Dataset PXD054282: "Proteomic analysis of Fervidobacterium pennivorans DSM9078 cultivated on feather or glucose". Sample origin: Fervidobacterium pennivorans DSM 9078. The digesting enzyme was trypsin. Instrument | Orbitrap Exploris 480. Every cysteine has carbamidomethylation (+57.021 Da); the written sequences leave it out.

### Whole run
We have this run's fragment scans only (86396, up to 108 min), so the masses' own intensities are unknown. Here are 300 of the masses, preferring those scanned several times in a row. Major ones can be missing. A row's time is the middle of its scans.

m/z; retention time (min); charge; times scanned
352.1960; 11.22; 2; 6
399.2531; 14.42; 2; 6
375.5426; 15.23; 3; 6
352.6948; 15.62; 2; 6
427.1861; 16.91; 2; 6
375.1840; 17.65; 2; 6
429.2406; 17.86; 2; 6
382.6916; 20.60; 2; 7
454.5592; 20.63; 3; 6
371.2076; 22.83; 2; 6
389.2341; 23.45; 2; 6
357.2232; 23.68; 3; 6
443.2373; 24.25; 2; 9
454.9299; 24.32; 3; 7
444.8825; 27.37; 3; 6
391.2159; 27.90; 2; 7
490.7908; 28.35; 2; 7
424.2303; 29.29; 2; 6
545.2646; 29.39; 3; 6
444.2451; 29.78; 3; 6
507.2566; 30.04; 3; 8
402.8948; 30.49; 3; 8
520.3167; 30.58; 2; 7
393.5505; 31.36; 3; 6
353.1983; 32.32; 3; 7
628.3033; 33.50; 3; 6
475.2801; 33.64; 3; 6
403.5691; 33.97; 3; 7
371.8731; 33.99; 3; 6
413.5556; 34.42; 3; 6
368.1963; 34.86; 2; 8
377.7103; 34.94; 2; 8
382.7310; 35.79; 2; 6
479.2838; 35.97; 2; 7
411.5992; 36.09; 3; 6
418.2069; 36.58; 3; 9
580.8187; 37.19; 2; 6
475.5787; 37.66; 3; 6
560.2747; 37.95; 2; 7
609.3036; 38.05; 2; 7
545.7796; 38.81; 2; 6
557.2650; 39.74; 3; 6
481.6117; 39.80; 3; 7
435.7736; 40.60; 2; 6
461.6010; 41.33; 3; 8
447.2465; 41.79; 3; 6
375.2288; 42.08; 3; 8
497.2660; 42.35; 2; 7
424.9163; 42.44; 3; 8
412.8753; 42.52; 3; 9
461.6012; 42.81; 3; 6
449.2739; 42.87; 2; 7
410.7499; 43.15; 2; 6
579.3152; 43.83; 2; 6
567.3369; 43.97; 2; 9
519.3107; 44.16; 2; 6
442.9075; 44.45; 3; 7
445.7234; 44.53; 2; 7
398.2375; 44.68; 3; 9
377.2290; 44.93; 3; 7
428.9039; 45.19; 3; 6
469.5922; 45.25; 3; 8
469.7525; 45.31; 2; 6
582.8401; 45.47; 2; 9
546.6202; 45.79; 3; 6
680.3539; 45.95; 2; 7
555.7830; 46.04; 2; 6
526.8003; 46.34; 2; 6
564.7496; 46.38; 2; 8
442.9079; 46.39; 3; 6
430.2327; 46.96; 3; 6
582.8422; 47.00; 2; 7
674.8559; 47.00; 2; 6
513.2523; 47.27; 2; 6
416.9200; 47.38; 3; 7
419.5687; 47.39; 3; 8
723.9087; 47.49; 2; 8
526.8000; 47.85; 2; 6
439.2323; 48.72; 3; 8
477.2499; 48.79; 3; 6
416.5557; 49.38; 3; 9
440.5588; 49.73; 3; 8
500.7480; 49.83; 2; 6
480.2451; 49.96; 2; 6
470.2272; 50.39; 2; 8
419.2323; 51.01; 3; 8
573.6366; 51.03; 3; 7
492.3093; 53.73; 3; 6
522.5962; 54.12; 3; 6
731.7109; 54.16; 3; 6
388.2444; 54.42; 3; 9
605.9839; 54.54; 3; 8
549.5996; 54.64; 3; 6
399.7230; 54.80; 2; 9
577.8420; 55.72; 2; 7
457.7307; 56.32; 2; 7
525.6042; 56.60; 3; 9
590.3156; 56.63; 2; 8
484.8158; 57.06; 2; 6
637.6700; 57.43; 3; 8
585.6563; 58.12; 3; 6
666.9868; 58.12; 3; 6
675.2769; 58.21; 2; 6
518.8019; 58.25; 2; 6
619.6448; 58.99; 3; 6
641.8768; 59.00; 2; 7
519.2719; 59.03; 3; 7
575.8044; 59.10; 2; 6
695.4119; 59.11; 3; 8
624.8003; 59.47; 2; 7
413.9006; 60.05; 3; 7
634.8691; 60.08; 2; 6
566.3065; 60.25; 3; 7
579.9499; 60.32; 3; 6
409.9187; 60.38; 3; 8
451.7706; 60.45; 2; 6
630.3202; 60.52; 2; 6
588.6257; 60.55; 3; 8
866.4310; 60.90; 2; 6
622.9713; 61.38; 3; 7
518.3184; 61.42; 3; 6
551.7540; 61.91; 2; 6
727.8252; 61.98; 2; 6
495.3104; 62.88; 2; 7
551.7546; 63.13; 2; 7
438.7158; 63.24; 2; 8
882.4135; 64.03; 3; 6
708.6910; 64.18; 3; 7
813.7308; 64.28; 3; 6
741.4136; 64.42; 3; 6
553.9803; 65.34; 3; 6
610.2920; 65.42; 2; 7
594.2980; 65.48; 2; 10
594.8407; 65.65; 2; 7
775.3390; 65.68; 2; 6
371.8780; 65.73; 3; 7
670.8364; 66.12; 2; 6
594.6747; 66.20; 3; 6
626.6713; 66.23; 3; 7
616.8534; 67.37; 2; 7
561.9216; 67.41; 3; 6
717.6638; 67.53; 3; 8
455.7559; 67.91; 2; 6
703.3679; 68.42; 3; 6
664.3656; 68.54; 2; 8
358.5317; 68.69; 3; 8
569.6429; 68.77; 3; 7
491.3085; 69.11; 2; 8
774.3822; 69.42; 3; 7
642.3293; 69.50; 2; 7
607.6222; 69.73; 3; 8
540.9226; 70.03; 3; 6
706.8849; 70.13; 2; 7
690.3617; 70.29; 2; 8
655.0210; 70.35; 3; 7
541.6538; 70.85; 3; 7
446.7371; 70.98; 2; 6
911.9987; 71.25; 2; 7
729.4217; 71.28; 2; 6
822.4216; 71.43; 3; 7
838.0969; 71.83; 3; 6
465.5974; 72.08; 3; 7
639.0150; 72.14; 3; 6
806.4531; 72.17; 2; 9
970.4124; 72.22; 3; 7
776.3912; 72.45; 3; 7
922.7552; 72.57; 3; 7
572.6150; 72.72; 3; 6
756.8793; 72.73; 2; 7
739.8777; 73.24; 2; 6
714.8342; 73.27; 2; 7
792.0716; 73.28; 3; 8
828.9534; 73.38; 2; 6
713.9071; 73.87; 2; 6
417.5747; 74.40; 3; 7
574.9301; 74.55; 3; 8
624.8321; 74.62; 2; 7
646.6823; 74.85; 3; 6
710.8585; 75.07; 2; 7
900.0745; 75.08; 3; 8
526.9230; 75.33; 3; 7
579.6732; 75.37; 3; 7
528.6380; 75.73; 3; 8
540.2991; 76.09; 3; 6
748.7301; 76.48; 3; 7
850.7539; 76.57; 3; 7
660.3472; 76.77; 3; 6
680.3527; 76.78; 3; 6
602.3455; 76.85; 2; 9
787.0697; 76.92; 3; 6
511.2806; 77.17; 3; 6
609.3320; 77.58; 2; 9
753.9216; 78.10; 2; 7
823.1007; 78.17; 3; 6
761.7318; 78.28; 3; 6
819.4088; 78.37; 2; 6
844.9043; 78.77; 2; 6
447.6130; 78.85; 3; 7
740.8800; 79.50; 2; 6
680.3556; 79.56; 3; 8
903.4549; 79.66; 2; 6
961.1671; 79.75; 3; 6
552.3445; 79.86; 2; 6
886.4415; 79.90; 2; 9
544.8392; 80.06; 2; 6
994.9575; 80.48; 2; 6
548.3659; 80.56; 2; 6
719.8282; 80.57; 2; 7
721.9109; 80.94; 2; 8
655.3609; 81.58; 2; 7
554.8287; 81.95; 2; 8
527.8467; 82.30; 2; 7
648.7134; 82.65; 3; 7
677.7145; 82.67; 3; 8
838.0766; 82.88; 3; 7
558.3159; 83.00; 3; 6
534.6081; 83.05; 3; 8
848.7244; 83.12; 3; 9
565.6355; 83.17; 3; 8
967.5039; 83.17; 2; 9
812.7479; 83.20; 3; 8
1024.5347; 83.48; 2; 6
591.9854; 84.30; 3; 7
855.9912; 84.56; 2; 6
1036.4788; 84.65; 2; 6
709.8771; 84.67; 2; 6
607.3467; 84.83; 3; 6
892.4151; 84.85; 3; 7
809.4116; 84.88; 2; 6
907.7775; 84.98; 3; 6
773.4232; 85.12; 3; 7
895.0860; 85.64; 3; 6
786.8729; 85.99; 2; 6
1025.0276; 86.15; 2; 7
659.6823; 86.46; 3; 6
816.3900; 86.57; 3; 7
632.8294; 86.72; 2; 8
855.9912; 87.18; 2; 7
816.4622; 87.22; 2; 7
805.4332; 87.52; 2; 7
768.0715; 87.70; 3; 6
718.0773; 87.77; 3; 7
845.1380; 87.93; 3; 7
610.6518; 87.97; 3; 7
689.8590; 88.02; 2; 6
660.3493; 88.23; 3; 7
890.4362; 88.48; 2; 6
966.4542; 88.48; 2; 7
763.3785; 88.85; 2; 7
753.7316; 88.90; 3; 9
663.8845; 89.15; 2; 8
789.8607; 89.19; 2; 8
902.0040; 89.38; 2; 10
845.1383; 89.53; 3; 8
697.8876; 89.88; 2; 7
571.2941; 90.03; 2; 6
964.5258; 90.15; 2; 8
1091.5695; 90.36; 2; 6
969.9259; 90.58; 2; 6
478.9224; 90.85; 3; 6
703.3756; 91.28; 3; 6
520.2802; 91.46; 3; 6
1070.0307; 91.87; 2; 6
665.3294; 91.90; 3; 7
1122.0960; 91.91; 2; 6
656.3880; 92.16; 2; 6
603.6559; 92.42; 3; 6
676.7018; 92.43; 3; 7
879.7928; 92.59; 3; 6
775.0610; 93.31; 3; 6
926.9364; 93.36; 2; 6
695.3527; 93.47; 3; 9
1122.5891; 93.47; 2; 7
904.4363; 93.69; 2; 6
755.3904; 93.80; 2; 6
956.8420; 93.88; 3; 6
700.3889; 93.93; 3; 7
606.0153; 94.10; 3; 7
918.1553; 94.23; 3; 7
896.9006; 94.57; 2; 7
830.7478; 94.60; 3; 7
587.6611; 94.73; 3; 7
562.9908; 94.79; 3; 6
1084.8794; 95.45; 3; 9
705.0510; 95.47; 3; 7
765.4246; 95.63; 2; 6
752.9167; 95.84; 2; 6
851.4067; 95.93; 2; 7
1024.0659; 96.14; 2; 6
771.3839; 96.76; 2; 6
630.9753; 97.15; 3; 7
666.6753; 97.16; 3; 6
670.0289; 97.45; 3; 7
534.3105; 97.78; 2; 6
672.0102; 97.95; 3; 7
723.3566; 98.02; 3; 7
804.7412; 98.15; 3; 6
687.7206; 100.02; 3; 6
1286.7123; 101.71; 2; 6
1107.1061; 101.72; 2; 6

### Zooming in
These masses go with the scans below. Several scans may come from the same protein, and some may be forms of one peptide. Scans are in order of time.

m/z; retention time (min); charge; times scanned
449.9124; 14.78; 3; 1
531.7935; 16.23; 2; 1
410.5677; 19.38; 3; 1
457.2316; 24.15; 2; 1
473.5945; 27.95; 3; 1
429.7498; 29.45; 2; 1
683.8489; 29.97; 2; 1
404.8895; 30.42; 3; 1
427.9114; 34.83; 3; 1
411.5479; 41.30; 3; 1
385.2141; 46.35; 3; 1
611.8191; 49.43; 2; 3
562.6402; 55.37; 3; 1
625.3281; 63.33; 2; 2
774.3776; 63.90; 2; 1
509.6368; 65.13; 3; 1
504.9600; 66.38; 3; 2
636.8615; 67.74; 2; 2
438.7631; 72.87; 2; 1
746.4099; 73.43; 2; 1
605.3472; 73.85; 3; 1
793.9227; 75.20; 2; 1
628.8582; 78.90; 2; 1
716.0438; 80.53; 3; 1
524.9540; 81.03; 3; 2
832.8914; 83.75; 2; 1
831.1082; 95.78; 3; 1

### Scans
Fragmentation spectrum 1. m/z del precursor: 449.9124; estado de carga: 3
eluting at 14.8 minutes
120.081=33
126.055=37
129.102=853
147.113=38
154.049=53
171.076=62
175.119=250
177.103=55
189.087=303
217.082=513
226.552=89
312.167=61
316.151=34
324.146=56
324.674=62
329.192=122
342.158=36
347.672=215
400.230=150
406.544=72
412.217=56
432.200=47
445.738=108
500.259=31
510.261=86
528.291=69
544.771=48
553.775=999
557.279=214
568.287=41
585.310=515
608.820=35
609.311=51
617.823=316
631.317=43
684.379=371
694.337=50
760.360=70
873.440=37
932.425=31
First choice: IKSEIESTRER
Estimated probability: 0.99
From: Chromosome partition protein Smc (smc, H9UEK4)
Peak identities:
- y1+, 175.12
- y5++, 324.67
- y7++, 445.74
- y8++, 510.26
- y9++, 553.78
- y10++, 617.82
- y10+++, 412.22
- y5-NH3+, 631.32
- y6-NH3+, 760.36
- y7-NH3+, 873.44
- y9-H2O++, 544.77
- y10-H2O++, 608.82
- y10-NH3++, 609.31
Looks chimeric with: SEVGQAPGR [z=2] - b2+ 217.08, b3+ 316.15, y3+ 329.19, y4+ 400.23, y5+ 528.29, y6+ 585.31, y7+ 684.38

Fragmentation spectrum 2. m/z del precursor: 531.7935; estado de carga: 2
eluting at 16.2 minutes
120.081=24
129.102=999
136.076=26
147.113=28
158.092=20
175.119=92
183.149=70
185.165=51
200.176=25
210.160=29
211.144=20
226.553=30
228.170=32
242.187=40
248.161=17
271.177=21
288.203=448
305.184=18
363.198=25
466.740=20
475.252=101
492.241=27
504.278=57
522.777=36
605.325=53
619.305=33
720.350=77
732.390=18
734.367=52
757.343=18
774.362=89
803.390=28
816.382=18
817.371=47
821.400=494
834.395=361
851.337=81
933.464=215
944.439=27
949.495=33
First choice: IKSEIESTR
Estimated probability: 0.99
From: Chromosome partition protein Smc (smc, H9UEK4)
Peak identities:
- y1+, 175.12
- y3+, 363.20
- y4+, 492.24
- y5+, 605.33
- y6+, 734.37
- y7+, 821.40
- y8+, 949.50
- y8++, 475.25
- b2+, 242.19
- y1-NH3+, 158.09
- y7-H2O+, 803.39
- y8-NH3++, 466.74

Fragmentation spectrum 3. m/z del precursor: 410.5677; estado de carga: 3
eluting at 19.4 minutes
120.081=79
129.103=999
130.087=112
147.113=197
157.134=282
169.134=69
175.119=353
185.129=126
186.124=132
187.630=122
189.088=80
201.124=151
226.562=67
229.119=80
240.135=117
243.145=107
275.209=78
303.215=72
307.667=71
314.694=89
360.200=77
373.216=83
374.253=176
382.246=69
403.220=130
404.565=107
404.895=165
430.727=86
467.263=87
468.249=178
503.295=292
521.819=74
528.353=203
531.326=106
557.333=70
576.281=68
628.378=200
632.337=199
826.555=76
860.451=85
First choice: QKLDLEEAKR
Estimated probability: 0.99
From: Chromosome partition protein Smc (smc, H9UEK4)
Peak identities:
- y1+, 175.12
- y2+, 303.22
- y3+, 374.25
- y3++, 187.63
- y4+, 503.30
- y5+, 632.34
- y6++, 373.22
- y7+, 860.45
- y7++, 430.73
- y4-H2O++, 243.15
- y5-H2O++, 307.67
- b2-NH3+, 240.14
- b4-H2O+, 467.26
- b4-NH3+, 468.25
- precursor-H2O+++, 404.57
- precursor-NH3+++, 404.90

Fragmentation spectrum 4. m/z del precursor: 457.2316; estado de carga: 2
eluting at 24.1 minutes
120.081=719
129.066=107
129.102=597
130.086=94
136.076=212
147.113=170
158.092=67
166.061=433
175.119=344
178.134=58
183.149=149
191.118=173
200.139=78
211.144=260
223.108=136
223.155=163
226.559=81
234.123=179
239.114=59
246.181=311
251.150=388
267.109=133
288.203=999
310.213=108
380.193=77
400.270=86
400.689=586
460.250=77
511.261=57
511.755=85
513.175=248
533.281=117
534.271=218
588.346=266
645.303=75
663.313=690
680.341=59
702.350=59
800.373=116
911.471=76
First choice: IHEMDLR
Estimated probability: 0.99
From: Chromosome partition protein Smc (smc, H9UEK4)
Peak identities:
- y1+, 175.12
- y2+, 288.20
- y4+, 534.27
- y5+, 663.31
- y6+, 800.37
- y6++, 400.69
- b2+, 251.15
- b3+, 380.19
- y1-NH3+, 158.09
- y5-H2O+, 645.30
- a2+, 223.16
- internal HE-CO, 239.11
- internal HE, 267.11
- internal HEMD, 513.18

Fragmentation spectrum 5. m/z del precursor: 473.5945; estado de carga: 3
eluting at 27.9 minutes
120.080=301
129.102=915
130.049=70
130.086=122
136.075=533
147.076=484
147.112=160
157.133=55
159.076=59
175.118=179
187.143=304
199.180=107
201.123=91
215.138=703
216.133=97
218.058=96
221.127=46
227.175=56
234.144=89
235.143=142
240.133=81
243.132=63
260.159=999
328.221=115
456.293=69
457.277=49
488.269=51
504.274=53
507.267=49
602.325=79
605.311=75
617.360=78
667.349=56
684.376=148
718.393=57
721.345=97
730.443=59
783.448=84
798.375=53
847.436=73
First choice: SKVEKEIEEISK
Estimated probability: 0.90
From: Chromosome partition protein Smc (smc, H9UEK4)
Peak identities:
- y1+, 147.11
- y2+, 234.14
- y5+, 605.31
- y6+, 718.39
- y7+, 847.44
- y8++, 488.27
- y10++, 602.33
- b2+, 216.13
- y1-H2O+, 129.10
- y1-NH3+, 130.09

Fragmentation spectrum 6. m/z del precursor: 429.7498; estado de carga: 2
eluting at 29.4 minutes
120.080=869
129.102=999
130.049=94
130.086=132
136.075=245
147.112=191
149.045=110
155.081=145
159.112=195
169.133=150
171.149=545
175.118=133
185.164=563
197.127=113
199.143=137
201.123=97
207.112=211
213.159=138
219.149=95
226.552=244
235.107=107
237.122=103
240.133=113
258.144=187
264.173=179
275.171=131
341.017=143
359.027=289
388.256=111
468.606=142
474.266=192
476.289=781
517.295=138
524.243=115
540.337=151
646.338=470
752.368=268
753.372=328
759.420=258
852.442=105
First choice: VLEELQK
Estimated probability: 0.99
From: Chromosome partition protein Smc (smc, H9UEK4)
Peak identities:
- y1+, 147.11
- y2+, 275.17
- y3+, 388.26
- y4+, 517.30
- y5+, 646.34
- y6+, 759.42
- b2+, 213.16
- y1-H2O+, 129.10
- y1-NH3+, 130.09
- y2-NH3+, 258.14
- a2+, 185.16

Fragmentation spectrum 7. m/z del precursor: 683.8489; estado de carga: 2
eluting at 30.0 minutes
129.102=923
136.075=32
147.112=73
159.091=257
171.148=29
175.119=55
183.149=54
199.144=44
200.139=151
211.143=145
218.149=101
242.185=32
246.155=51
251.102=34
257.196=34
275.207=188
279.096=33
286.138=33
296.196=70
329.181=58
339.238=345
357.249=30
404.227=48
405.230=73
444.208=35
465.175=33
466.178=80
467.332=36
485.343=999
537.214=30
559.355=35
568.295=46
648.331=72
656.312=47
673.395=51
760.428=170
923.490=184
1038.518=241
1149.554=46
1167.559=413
First choice: AKEDYSNSLIAR
Estimated probability: 0.99
From: Chromosome partition protein Smc (smc, H9UEK4)
Peak identities:
- y1+, 175.12
- y2+, 246.16
- y5+, 559.36
- y6+, 673.40
- y7+, 760.43
- y8+, 923.49
- y9+, 1038.52
- y10+, 1167.56
- y11++, 648.33
- b2+, 200.14
- b3+, 329.18
- b4+, 444.21
- y10-H2O+, 1149.55
- immonium Y, 136.08

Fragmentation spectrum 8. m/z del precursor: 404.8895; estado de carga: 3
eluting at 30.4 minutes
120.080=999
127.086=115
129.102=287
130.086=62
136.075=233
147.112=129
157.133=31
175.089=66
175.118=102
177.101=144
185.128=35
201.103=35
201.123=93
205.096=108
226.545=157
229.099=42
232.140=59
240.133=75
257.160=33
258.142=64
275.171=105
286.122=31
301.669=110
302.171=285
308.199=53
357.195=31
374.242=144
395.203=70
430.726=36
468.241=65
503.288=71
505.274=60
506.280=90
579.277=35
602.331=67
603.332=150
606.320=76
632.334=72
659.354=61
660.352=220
Compared with scan 3, this peptide measures about 17.03 Da lighter. The peaks in common include that scan's y1+, y4+, y5+ and y7++.
First choice: (-17.03)-QKLDLEEAKR
Estimated probability: 0.90
From: Chromosome partition protein Smc (smc, H9UEK4)
Peak identities:
- y1+, 175.12
- y3+, 374.24
- y4+, 503.29
- y5+, 632.33
- y7++, 430.73
- b2+, 240.13
- b4+, 468.24

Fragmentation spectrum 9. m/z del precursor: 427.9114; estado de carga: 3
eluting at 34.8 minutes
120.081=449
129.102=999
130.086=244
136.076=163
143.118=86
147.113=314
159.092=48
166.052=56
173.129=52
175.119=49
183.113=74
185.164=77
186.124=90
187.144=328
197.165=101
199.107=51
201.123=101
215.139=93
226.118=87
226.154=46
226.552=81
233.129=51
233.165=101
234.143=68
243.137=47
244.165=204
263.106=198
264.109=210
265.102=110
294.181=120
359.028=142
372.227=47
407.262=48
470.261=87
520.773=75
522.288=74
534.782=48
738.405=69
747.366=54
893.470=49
First choice: KIFENKDIFK
Estimated probability: 0.99
From: Chromosome partition protein Smc (smc, H9UEK4)
Peak identities:
- y1+, 147.11
- y2+, 294.18
- y3+, 407.26
- y4+, 522.29
- y7+, 893.47
- y8++, 520.77
- y1-H2O+, 129.10
- y1-NH3+, 130.09
- b3-NH3+, 372.23
- b3-H2O++, 186.12
- immonium F, 120.08

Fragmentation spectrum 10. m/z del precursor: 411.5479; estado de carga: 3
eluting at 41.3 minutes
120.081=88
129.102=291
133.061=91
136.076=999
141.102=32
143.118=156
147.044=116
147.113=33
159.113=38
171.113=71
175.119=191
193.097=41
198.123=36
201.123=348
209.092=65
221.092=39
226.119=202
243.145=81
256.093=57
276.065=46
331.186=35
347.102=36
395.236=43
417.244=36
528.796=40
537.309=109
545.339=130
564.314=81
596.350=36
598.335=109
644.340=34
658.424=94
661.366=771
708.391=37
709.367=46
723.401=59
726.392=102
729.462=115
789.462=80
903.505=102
First choice: DIDCAIEIKR
Estimated probability: 0.90
From: Chromosome partition protein Smc (smc, H9UEK4)
Peak identities:
- y1+, 175.12
- y4+, 545.34
- y5+, 658.42
- y6+, 729.46
- a2+, 201.12

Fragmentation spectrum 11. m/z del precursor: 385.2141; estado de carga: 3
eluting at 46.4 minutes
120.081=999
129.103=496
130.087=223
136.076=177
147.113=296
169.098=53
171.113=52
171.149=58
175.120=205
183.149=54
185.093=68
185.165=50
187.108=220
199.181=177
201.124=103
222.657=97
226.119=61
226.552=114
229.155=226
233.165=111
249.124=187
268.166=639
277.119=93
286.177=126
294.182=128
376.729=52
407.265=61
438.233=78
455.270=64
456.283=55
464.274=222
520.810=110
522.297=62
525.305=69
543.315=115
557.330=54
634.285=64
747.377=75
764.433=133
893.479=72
Against scan 9, the neutral mass is about 128.09 Da lighter. The peaks in common include that scan's y1+, y2+, y3+, y4+ and y7+.
First choice: IFENKDIFK
Estimated probability: 0.99
From: Chromosome partition protein Smc (smc, H9UEK4)
Peak identities:
- y1+, 147.11
- y2+, 294.18
- y3+, 407.27
- y4+, 522.30
- y6+, 764.43
- y7+, 893.48
- b6+, 747.38
- y1-H2O+, 129.10
- y1-NH3+, 130.09
- y7-H2O++, 438.23
- a2+, 233.17
- immonium F, 120.08

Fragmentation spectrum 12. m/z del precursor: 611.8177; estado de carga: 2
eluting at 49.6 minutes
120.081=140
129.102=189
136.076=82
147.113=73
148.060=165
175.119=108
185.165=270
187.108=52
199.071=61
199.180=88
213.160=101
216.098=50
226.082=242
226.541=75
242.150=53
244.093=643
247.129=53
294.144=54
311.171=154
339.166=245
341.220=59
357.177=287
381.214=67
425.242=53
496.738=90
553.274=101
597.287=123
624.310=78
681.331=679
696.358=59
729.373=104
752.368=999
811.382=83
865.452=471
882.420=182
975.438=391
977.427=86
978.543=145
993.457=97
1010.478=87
First choice: VLQADVSEFSK
Estimated probability: 0.99
From: Chromosome partition protein Smc (smc, H9UEK4)
Peak identities:
- y1+, 147.11
- y3+, 381.21
- y5+, 597.29
- y6+, 696.36
- y7+, 811.38
- y8+, 882.42
- y9+, 1010.48
- b2+, 213.16
- b3+, 341.22
- y1-H2O+, 129.10
- y9-NH3+, 993.46
- y9-H2O++, 496.74
- y10-H2O++, 553.27
- a2+, 185.17
- immonium F, 120.08
Looks chimeric with: ENLLAGAYTNR [z=2] - y1+ 175.12, b2+ 244.09, b3+ 357.18, y5+ 624.31, y6+ 681.33, y7+ 752.37, y8+ 865.45

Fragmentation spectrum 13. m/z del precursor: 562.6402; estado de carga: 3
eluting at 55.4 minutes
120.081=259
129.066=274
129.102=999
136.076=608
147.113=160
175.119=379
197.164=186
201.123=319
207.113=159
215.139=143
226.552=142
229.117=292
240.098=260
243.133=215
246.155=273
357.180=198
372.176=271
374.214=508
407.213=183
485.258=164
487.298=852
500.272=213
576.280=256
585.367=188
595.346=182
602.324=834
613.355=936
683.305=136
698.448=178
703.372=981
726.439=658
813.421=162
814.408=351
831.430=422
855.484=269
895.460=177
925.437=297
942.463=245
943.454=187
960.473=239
First choice: KLEELIEQTDIQAR
Estimated probability: 0.99
From: Chromosome partition protein Smc (smc, H9UEK4)
Peak identities:
- y1+, 175.12
- y2+, 246.16
- y3+, 374.21
- y4+, 487.30
- y5+, 602.32
- y6+, 703.37
- y7+, 831.43
- y8+, 960.47
- b4+, 500.27
- b5+, 613.36
- b6+, 726.44
- b7+, 855.48
- y7-H2O+, 813.42
- y7-NH3+, 814.41
- y7-H2O++, 407.21
- y8-H2O+, 942.46
- y8-NH3+, 943.45
- b5-H2O+, 595.35
- a6+, 698.45
- internal DI-CO, 201.12
- internal LE-CO, 215.14
- internal DI, 229.12
- internal LE, 243.13
- internal LEE, 372.18
- internal LEEL, 485.26

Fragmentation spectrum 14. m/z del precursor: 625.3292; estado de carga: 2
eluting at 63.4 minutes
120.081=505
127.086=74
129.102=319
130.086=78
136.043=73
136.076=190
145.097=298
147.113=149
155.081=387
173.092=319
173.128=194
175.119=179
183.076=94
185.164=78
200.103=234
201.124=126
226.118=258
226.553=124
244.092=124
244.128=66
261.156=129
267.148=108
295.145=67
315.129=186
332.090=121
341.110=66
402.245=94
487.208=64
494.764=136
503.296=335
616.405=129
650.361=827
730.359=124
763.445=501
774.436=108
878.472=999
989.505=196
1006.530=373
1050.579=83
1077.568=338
First choice: ATAQDIFTNIR
Estimated probability: 0.99
From: Chromosome partition protein Smc (smc, H9UEK4)
Peak identities:
- y1+, 175.12
- y3+, 402.25
- y4+, 503.30
- y5+, 650.36
- y6+, 763.45
- y7+, 878.47
- y8+, 1006.53
- y9+, 1077.57
- b2+, 173.09
- b3+, 244.13
- y8-NH3+, 989.51
- y8-H2O++, 494.76
- b2-H2O+, 155.08
- b3-H2O+, 226.12
- a2+, 145.10
- internal AQ, 200.10
- internal QD, 244.09
- internal AQD, 315.13
- immonium F, 120.08

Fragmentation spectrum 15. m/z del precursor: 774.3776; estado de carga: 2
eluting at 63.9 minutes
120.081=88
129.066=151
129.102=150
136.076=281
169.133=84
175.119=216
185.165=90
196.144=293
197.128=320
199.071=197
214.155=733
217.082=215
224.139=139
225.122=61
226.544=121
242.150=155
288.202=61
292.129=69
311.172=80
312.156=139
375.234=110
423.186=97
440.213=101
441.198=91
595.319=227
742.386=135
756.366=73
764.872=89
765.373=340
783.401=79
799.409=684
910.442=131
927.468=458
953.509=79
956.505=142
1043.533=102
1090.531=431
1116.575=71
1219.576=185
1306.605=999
First choice: QISEYQGFGYSIR
Estimated probability: 0.99
From: Chromosome partition protein Smc (smc, H9UEK4)
Peak identities:
- y1+, 175.12
- y2+, 288.20
- y3+, 375.23
- y5+, 595.32
- y6+, 742.39
- y7+, 799.41
- y8+, 927.47
- y9+, 1090.53
- y10+, 1219.58
- y11+, 1306.61
- b2+, 242.15
- y8-NH3+, 910.44
- b2-H2O+, 224.14
- b2-NH3+, 225.12
- b3-H2O+, 311.17
- b3-NH3+, 312.16
- b4-H2O+, 440.21
- b4-NH3+, 441.20
- a2+, 214.16
- precursor-H2O++, 765.37
- internal SE-H2O, 199.07
- internal SE, 217.08
- internal YQ, 292.13
- immonium F, 120.08
- immonium Y, 136.08

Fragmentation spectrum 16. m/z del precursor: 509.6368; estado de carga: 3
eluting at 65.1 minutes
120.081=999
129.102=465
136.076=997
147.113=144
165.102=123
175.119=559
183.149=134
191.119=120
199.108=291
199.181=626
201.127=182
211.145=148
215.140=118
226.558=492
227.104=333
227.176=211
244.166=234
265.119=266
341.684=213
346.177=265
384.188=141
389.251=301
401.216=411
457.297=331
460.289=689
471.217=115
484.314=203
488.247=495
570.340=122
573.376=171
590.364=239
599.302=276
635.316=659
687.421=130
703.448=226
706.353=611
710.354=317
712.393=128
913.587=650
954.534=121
First choice: KLEILNENIATLR
Estimated probability: 0.99
From: Chromosome partition protein Smc (smc, H9UEK4)
Peak identities:
- y1+, 175.12
- y3+, 389.25
- y4+, 460.29
- y5+, 573.38
- y6+, 687.42
- b4+, 484.31
- b8+, 954.53
Looks chimeric with: VGKDFYLAFSPER [z=3] - y3+ 401.22, y4+ 488.25, y5+ 635.32, y6+ 706.35, b6+ 710.35

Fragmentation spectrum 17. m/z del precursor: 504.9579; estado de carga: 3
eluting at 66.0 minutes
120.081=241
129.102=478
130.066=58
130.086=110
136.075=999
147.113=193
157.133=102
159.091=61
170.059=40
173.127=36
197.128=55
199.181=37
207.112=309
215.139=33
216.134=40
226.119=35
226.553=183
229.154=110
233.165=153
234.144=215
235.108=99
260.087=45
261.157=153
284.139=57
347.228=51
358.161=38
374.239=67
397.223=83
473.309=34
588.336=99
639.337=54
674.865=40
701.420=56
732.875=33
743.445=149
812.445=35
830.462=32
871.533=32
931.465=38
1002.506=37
First choice: QKEILAEIDVLNK
Estimated probability: 0.99
From: Chromosome partition protein Smc (smc, H9UEK4)
Peak identities:
- y1+, 147.11
- y2+, 261.16
- y3+, 374.24
- y4+, 473.31
- y5+, 588.34
- y6+, 701.42
- y7+, 830.46
- b7+, 812.45
- y1-H2O+, 129.10
- y1-NH3+, 130.09
- b2-H2O++, 120.08
- internal EID, 358.16

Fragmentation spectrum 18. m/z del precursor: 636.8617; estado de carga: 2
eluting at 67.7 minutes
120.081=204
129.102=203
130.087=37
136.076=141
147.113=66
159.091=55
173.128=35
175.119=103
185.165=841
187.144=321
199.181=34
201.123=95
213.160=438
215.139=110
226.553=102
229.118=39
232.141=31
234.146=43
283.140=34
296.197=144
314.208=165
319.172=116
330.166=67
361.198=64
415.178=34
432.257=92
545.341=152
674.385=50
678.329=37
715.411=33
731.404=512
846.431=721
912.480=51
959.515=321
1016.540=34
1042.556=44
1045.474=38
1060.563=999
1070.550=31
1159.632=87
First choice: IVTLDGELISGR
Estimated probability: 0.99
From: Chromosome partition protein Smc (smc, H9UEK4)
Peak identities:
- y1+, 175.12
- y2+, 232.14
- y3+, 319.17
- y4+, 432.26
- y5+, 545.34
- y6+, 674.39
- y7+, 731.40
- y8+, 846.43
- y9+, 959.52
- y10+, 1060.56
- y11+, 1159.63
- b2+, 213.16
- b3+, 314.21
- y10-H2O+, 1042.56
- b3-H2O+, 296.20
- a2+, 185.17
- internal VT-CO, 173.13
- internal TL-CO, 187.14
- internal VT, 201.12
- internal TL, 215.14
- internal LD, 229.12
- internal TLD, 330.17

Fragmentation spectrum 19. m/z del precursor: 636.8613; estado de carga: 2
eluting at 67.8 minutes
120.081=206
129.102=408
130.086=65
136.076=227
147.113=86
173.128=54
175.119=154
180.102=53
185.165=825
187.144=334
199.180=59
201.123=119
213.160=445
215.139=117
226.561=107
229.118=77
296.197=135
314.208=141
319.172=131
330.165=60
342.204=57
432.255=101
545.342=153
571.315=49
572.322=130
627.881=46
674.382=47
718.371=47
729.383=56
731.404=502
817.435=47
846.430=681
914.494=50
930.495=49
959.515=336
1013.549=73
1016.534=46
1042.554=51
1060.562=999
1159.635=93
Same precursor as scan 18 and at about the same time. Recurring here: scan 18's y4+, y5+, y6+, y7+, y8+, y9+, y10+ and y11+.
First choice: IVTLDGELISGR
Estimated probability: 0.99
From: Chromosome partition protein Smc (smc, H9UEK4)
Peak identities:
- y1+, 175.12
- y3+, 319.17
- y4+, 432.26
- y5+, 545.34
- y6+, 674.38
- y7+, 731.40
- y8+, 846.43
- y9+, 959.52
- y10+, 1060.56
- y11+, 1159.64
- b2+, 213.16
- b3+, 314.21
- y10-H2O+, 1042.55
- y11-H2O++, 571.32
- b3-H2O+, 296.20
- a2+, 185.17
- internal VT-CO, 173.13
- internal TL-CO, 187.14
- internal VT, 201.12
- internal TL, 215.14
- internal LD, 229.12
- internal TLD, 330.17

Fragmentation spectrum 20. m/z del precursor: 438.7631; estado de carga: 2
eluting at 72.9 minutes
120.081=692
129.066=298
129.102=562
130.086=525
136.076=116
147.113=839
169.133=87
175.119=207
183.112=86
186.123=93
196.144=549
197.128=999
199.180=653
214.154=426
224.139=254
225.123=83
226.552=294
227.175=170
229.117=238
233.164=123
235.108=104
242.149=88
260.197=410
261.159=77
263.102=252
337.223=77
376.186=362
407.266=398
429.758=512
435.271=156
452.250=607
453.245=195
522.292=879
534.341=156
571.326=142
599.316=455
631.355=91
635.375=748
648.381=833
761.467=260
First choice: QIIDFLK
Estimated probability: 0.99
From: Chromosome partition protein Smc (smc, H9UEK4)
Peak identities:
- y1+, 147.11
- y2+, 260.20
- y3+, 407.27
- y4+, 522.29
- y5+, 635.38
- b2+, 242.15
- y1-H2O+, 129.10
- y1-NH3+, 130.09
- b2-H2O+, 224.14
- b2-NH3+, 225.12
- b3-H2O+, 337.22
- b4-H2O+, 452.25
- b5-H2O+, 599.32
- a2+, 214.15
- precursor-H2O++, 429.76
- internal II-CO, 199.18
- internal II, 227.18
- internal ID, 229.12
- internal FL-CO, 233.16
- internal DF-CO, 235.11
- internal FL, 261.16
- internal DF, 263.10
- internal IDF, 376.19
- immonium F, 120.08

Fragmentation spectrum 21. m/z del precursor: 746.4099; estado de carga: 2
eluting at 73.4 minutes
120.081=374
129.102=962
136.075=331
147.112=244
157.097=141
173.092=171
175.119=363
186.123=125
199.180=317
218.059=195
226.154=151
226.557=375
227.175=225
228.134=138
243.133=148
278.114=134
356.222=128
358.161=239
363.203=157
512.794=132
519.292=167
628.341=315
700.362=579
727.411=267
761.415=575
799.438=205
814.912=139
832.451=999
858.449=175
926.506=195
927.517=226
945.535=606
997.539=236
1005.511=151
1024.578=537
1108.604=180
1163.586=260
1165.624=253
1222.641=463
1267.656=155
First choice: KAGKEYGATTGRPR
Estimated probability: 0.15
Could also be: TAEDAKQIIDFLK (prob. 0.10); none of these (prob. 0.75)
Peak identities (best match):
- y1+, 175.12
- immonium Y, 136.08

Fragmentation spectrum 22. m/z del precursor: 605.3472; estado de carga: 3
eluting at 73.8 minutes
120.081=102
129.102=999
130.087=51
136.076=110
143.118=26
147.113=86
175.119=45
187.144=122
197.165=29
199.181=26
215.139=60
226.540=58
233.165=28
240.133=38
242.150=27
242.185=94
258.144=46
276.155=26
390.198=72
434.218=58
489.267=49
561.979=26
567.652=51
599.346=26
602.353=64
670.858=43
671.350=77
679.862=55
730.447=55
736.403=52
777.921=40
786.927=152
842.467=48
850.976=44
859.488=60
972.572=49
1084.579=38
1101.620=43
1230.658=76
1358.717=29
First choice: LKTLQEELEKLVNEK
Estimated probability: 0.99
From: Chromosome partition protein Smc (smc, H9UEK4)
Peak identities:
- y1+, 147.11
- y2+, 276.16
- y3+, 390.20
- y4+, 489.27
- y5+, 602.35
- y6+, 730.45
- y7+, 859.49
- y8+, 972.57
- y9+, 1101.62
- y10+, 1230.66
- y11+, 1358.72
- y11++, 679.86
- y12++, 736.40
- y13++, 786.93
- y14++, 850.98
- y14+++, 567.65
- b2+, 242.19
- b7+, 842.47
- b9+, 1084.58
- y1-H2O+, 129.10
- y1-NH3+, 130.09
- y2-H2O+, 258.14
- y11-H2O++, 670.86
- y11-NH3++, 671.35
- y13-H2O++, 777.92
- precursor-H2O+++, 599.35
- internal TL-CO, 187.14
- internal TL, 215.14
- internal LQ, 242.15

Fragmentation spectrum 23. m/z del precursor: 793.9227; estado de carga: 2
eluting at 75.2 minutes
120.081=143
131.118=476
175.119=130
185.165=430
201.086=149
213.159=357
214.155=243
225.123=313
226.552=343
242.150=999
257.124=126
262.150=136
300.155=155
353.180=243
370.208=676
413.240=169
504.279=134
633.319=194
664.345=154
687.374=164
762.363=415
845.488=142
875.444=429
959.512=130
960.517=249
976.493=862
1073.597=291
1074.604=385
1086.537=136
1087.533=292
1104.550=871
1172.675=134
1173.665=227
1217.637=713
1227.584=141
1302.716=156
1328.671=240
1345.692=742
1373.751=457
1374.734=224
First choice: LQQLQTLEEEISR
Estimated probability: 0.99
From: Chromosome partition protein Smc (smc, H9UEK4)
Peak identities:
- y1+, 175.12
- y2+, 262.15
- y4+, 504.28
- y5+, 633.32
- y6+, 762.36
- y7+, 875.44
- y8+, 976.49
- y9+, 1104.55
- y10+, 1217.64
- y11+, 1345.69
- b2+, 242.15
- b3+, 370.21
- y9-H2O+, 1086.54
- y9-NH3+, 1087.53
- y11-NH3+, 1328.67
- y11-H2O++, 664.35
- b2-NH3+, 225.12
- b3-NH3+, 353.18
- a2+, 214.16
- internal QQ, 257.12

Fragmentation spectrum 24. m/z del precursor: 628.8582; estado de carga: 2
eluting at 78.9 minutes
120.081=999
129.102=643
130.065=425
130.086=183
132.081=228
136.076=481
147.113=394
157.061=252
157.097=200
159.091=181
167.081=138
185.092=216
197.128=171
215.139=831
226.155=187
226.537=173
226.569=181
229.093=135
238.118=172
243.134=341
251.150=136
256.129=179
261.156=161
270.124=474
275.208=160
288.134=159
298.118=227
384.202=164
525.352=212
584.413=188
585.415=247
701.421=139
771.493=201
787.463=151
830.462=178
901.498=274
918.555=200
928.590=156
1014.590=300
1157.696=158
Relative to scan 17, the neutral mass is about 256.15 Da lighter. The peaks in common include scan 17's y1+, y2+, y6+ and y7+.
First choice: EILAEIDVLNK
Estimated probability: 0.99
From: Chromosome partition protein Smc (smc, H9UEK4)
Peak identities:
- y1+, 147.11
- y2+, 261.16
- y6+, 701.42
- y7+, 830.46
- y8+, 901.50
- y9+, 1014.59
- b2+, 243.13
- y1-H2O+, 129.10
- y1-NH3+, 130.09
- a2+, 215.14

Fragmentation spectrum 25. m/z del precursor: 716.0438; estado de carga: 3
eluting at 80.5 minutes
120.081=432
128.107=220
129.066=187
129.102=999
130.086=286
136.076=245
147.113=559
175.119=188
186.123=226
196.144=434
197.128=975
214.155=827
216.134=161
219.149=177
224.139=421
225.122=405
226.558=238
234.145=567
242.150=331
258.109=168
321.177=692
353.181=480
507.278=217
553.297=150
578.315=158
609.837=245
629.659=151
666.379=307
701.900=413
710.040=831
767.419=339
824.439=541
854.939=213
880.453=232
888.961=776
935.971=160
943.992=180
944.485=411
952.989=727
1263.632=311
First choice: QLQENMAIIREELASVSSK
Estimated probability: 0.99
From: Chromosome partition protein Smc (smc, H9UEK4)
Peak identities:
- y1+, 147.11
- y2+, 234.15
- y3+, 321.18
- y5+, 507.28
- y6+, 578.32
- y10++, 553.30
- y11++, 609.84
- y12++, 666.38
- y13++, 701.90
- y14++, 767.42
- y15++, 824.44
- y16++, 888.96
- y17++, 952.99
- b2+, 242.15
- y1-H2O+, 129.10
- y1-NH3+, 130.09
- y2-H2O+, 216.13
- y16-NH3++, 880.45
- y17-H2O++, 943.99
- y17-NH3++, 944.49
- b2-H2O+, 224.14
- b2-NH3+, 225.12
- b3-NH3+, 353.18
- b15-H2O++, 854.94
- a2+, 214.16
- precursor-H2O+++, 710.04
- internal QE, 258.11

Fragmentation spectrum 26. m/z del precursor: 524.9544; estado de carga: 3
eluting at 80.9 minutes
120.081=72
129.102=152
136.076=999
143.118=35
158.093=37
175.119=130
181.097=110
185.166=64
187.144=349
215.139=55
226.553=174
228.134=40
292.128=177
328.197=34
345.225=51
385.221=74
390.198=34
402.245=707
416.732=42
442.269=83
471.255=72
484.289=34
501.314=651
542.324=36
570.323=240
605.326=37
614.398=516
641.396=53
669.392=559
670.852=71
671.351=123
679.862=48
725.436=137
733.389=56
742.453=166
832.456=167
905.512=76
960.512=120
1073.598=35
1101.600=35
Against scan 22, this peptide measures about 241.18 Da lighter. Shared peaks include that scan's y3+, y9+ and y11++.
First choice: TLQEELEKLVNEK
Estimated probability: 0.90
From: Chromosome partition protein Smc (smc, H9UEK4)
Peak identities:
- y3+, 390.20
- y9+, 1101.60
- y11++, 679.86
- b2+, 215.14
- y1-H2O+, 129.10
- y4-H2O+, 471.26
- y11-H2O++, 670.85
- y11-NH3++, 671.35
- a2+, 187.14
Looks chimeric with: GAVKDVVYQLVGGLR [z=3] - y1+ 175.12, b3+ 228.13, y3+ 345.23, y4+ 402.25, y5+ 501.31, b6+ 570.32, y6+ 614.40, b7+ 669.39, y7+ 742.45, b8+ 832.46, b9+ 960.51, b10+ 1073.60

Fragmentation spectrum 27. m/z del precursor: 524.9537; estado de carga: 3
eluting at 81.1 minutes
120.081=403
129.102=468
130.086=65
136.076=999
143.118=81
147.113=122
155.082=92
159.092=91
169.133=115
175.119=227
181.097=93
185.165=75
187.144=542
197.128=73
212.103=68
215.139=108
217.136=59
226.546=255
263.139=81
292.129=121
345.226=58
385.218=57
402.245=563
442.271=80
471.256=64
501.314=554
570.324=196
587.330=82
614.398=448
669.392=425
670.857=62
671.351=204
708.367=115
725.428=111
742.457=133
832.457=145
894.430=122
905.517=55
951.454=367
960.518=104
First choice: TLQEELEKLVNEK
Estimated probability: 0.60
Could also be: none of these (prob. 0.40)
From: Chromosome partition protein Smc (smc, H9UEK4), if the peptide is right
Peak identities:
- y1+, 147.11
- b2+, 215.14
- y1-H2O+, 129.10
- y1-NH3+, 130.09
- y4-H2O+, 471.26
- y11-H2O++, 670.86
- y11-NH3++, 671.35
- b2-H2O+, 197.13
- a2+, 187.14
Looks chimeric with: GAVKDVVYQLVGGLR [z=3] - y1+ 175.12, y3+ 345.23, y4+ 402.25, y5+ 501.31, b6+ 570.32, y6+ 614.40, b7+ 669.39, y7+ 742.46, b8+ 832.46, y8+ 905.52, b9+ 960.52

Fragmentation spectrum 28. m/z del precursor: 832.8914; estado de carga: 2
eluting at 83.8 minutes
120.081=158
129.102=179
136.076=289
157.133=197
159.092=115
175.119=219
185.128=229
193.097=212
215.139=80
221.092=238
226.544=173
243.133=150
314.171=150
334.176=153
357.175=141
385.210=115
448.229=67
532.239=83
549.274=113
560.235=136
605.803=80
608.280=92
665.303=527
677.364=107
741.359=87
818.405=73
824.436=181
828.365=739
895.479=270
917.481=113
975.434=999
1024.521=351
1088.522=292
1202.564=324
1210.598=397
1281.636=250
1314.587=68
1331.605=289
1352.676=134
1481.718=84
First choice: GYIENLFYGGTGSMR
Estimated probability: 0.99
From: Chromosome partition protein Smc (smc, H9UEK4)
Peak identities:
- y1+, 175.12
- y6+, 608.28
- y7+, 665.30
- y8+, 828.37
- y9+, 975.43
- y10+, 1088.52
- y11+, 1202.56
- y12+, 1331.61
- b2+, 221.09
- b3+, 334.18
- y12-NH3+, 1314.59
- b5-NH3+, 560.24
- a2+, 193.10
- internal IE-CO, 215.14
- internal IE, 243.13
- internal IEN, 357.18
- immonium F, 120.08
- immonium Y, 136.08

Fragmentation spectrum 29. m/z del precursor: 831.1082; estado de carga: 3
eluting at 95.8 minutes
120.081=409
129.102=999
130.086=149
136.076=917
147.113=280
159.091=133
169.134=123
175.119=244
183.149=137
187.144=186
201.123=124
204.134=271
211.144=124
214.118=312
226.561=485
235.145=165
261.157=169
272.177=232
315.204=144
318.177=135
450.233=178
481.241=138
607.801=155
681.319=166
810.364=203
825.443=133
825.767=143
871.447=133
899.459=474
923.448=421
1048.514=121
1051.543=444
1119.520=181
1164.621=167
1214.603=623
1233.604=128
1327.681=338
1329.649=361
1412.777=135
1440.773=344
First choice: ALRDVTNELSDLIKLEAEYNGK
Estimated probability: 0.99
From: Chromosome partition protein Smc (smc, H9UEK4)
Peak identities:
- y1+, 147.11
- y2+, 204.13
- y3+, 318.18
- y4+, 481.24
- y6+, 681.32
- y7+, 810.36
- y8+, 923.45
- y9+, 1051.54
- y10+, 1164.62
- b8+, 899.46
- b8++, 450.23
- b11+, 1214.60
- b11++, 607.80
- b12+, 1327.68
- b13+, 1440.77
- y1-H2O+, 129.10
- y1-NH3+, 130.09
- a13+, 1412.78
- internal VT, 201.12
- immonium Y, 136.08

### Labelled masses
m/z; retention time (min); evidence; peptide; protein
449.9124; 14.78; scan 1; IKSEIESTRER; smc
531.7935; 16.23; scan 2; IKSEIESTR; smc
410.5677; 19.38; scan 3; QKLDLEEAKR; smc
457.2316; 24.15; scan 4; IHEMDLR; smc
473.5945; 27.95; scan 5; SKVEKEIEEISK; smc
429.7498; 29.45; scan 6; VLEELQK; smc
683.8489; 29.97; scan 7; AKEDYSNSLIAR; smc
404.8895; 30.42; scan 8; (-17.03)-QKLDLEEAKR; smc
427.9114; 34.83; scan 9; KIFENKDIFK; smc
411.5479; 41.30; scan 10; DIDCAIEIKR; smc
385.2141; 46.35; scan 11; IFENKDIFK; smc
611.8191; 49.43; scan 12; VLQADVSEFSK; smc
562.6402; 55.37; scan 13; KLEELIEQTDIQAR; smc
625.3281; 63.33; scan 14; ATAQDIFTNIR; smc
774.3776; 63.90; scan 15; QISEYQGFGYSIR; smc
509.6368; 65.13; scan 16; KLEILNENIATLR; smc
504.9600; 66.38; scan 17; QKEILAEIDVLNK; smc
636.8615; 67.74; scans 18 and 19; IVTLDGELISGR; smc
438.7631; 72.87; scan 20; QIIDFLK; smc
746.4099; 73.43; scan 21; KAGKEYGATTGRPR (only a guess); -
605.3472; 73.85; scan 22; LKTLQEELEKLVNEK; smc
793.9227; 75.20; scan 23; LQQLQTLEEEISR; smc
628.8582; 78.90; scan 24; EILAEIDVLNK; smc
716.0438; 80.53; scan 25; QLQENMAIIREELASVSSK; smc
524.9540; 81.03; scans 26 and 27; TLQEELEKLVNEK; smc
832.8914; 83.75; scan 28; GYIENLFYGGTGSMR; smc
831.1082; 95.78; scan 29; ALRDVTNELSDLIKLEAEYNGK; smc

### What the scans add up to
- Scans 1, 2, 3, 4, 5, 6, 7, 8, 9, 10, 11, 12, 13, 14, 15, 16, 17, 18, 19, 20, 22, 23, 24, 25, 26, 28 and 29: 25 peptides of Chromosome partition protein Smc (smc, H9UEK4). These scans cover residues 479-514, 555-561, 622-631, 639-650, 658-669, 673-699, 703-721, 728-756, 780-790, 798-810, 874-884, 894-924, 991-1014 and 1030-1044 of its 1164 residues. Scan 27 may belong here too.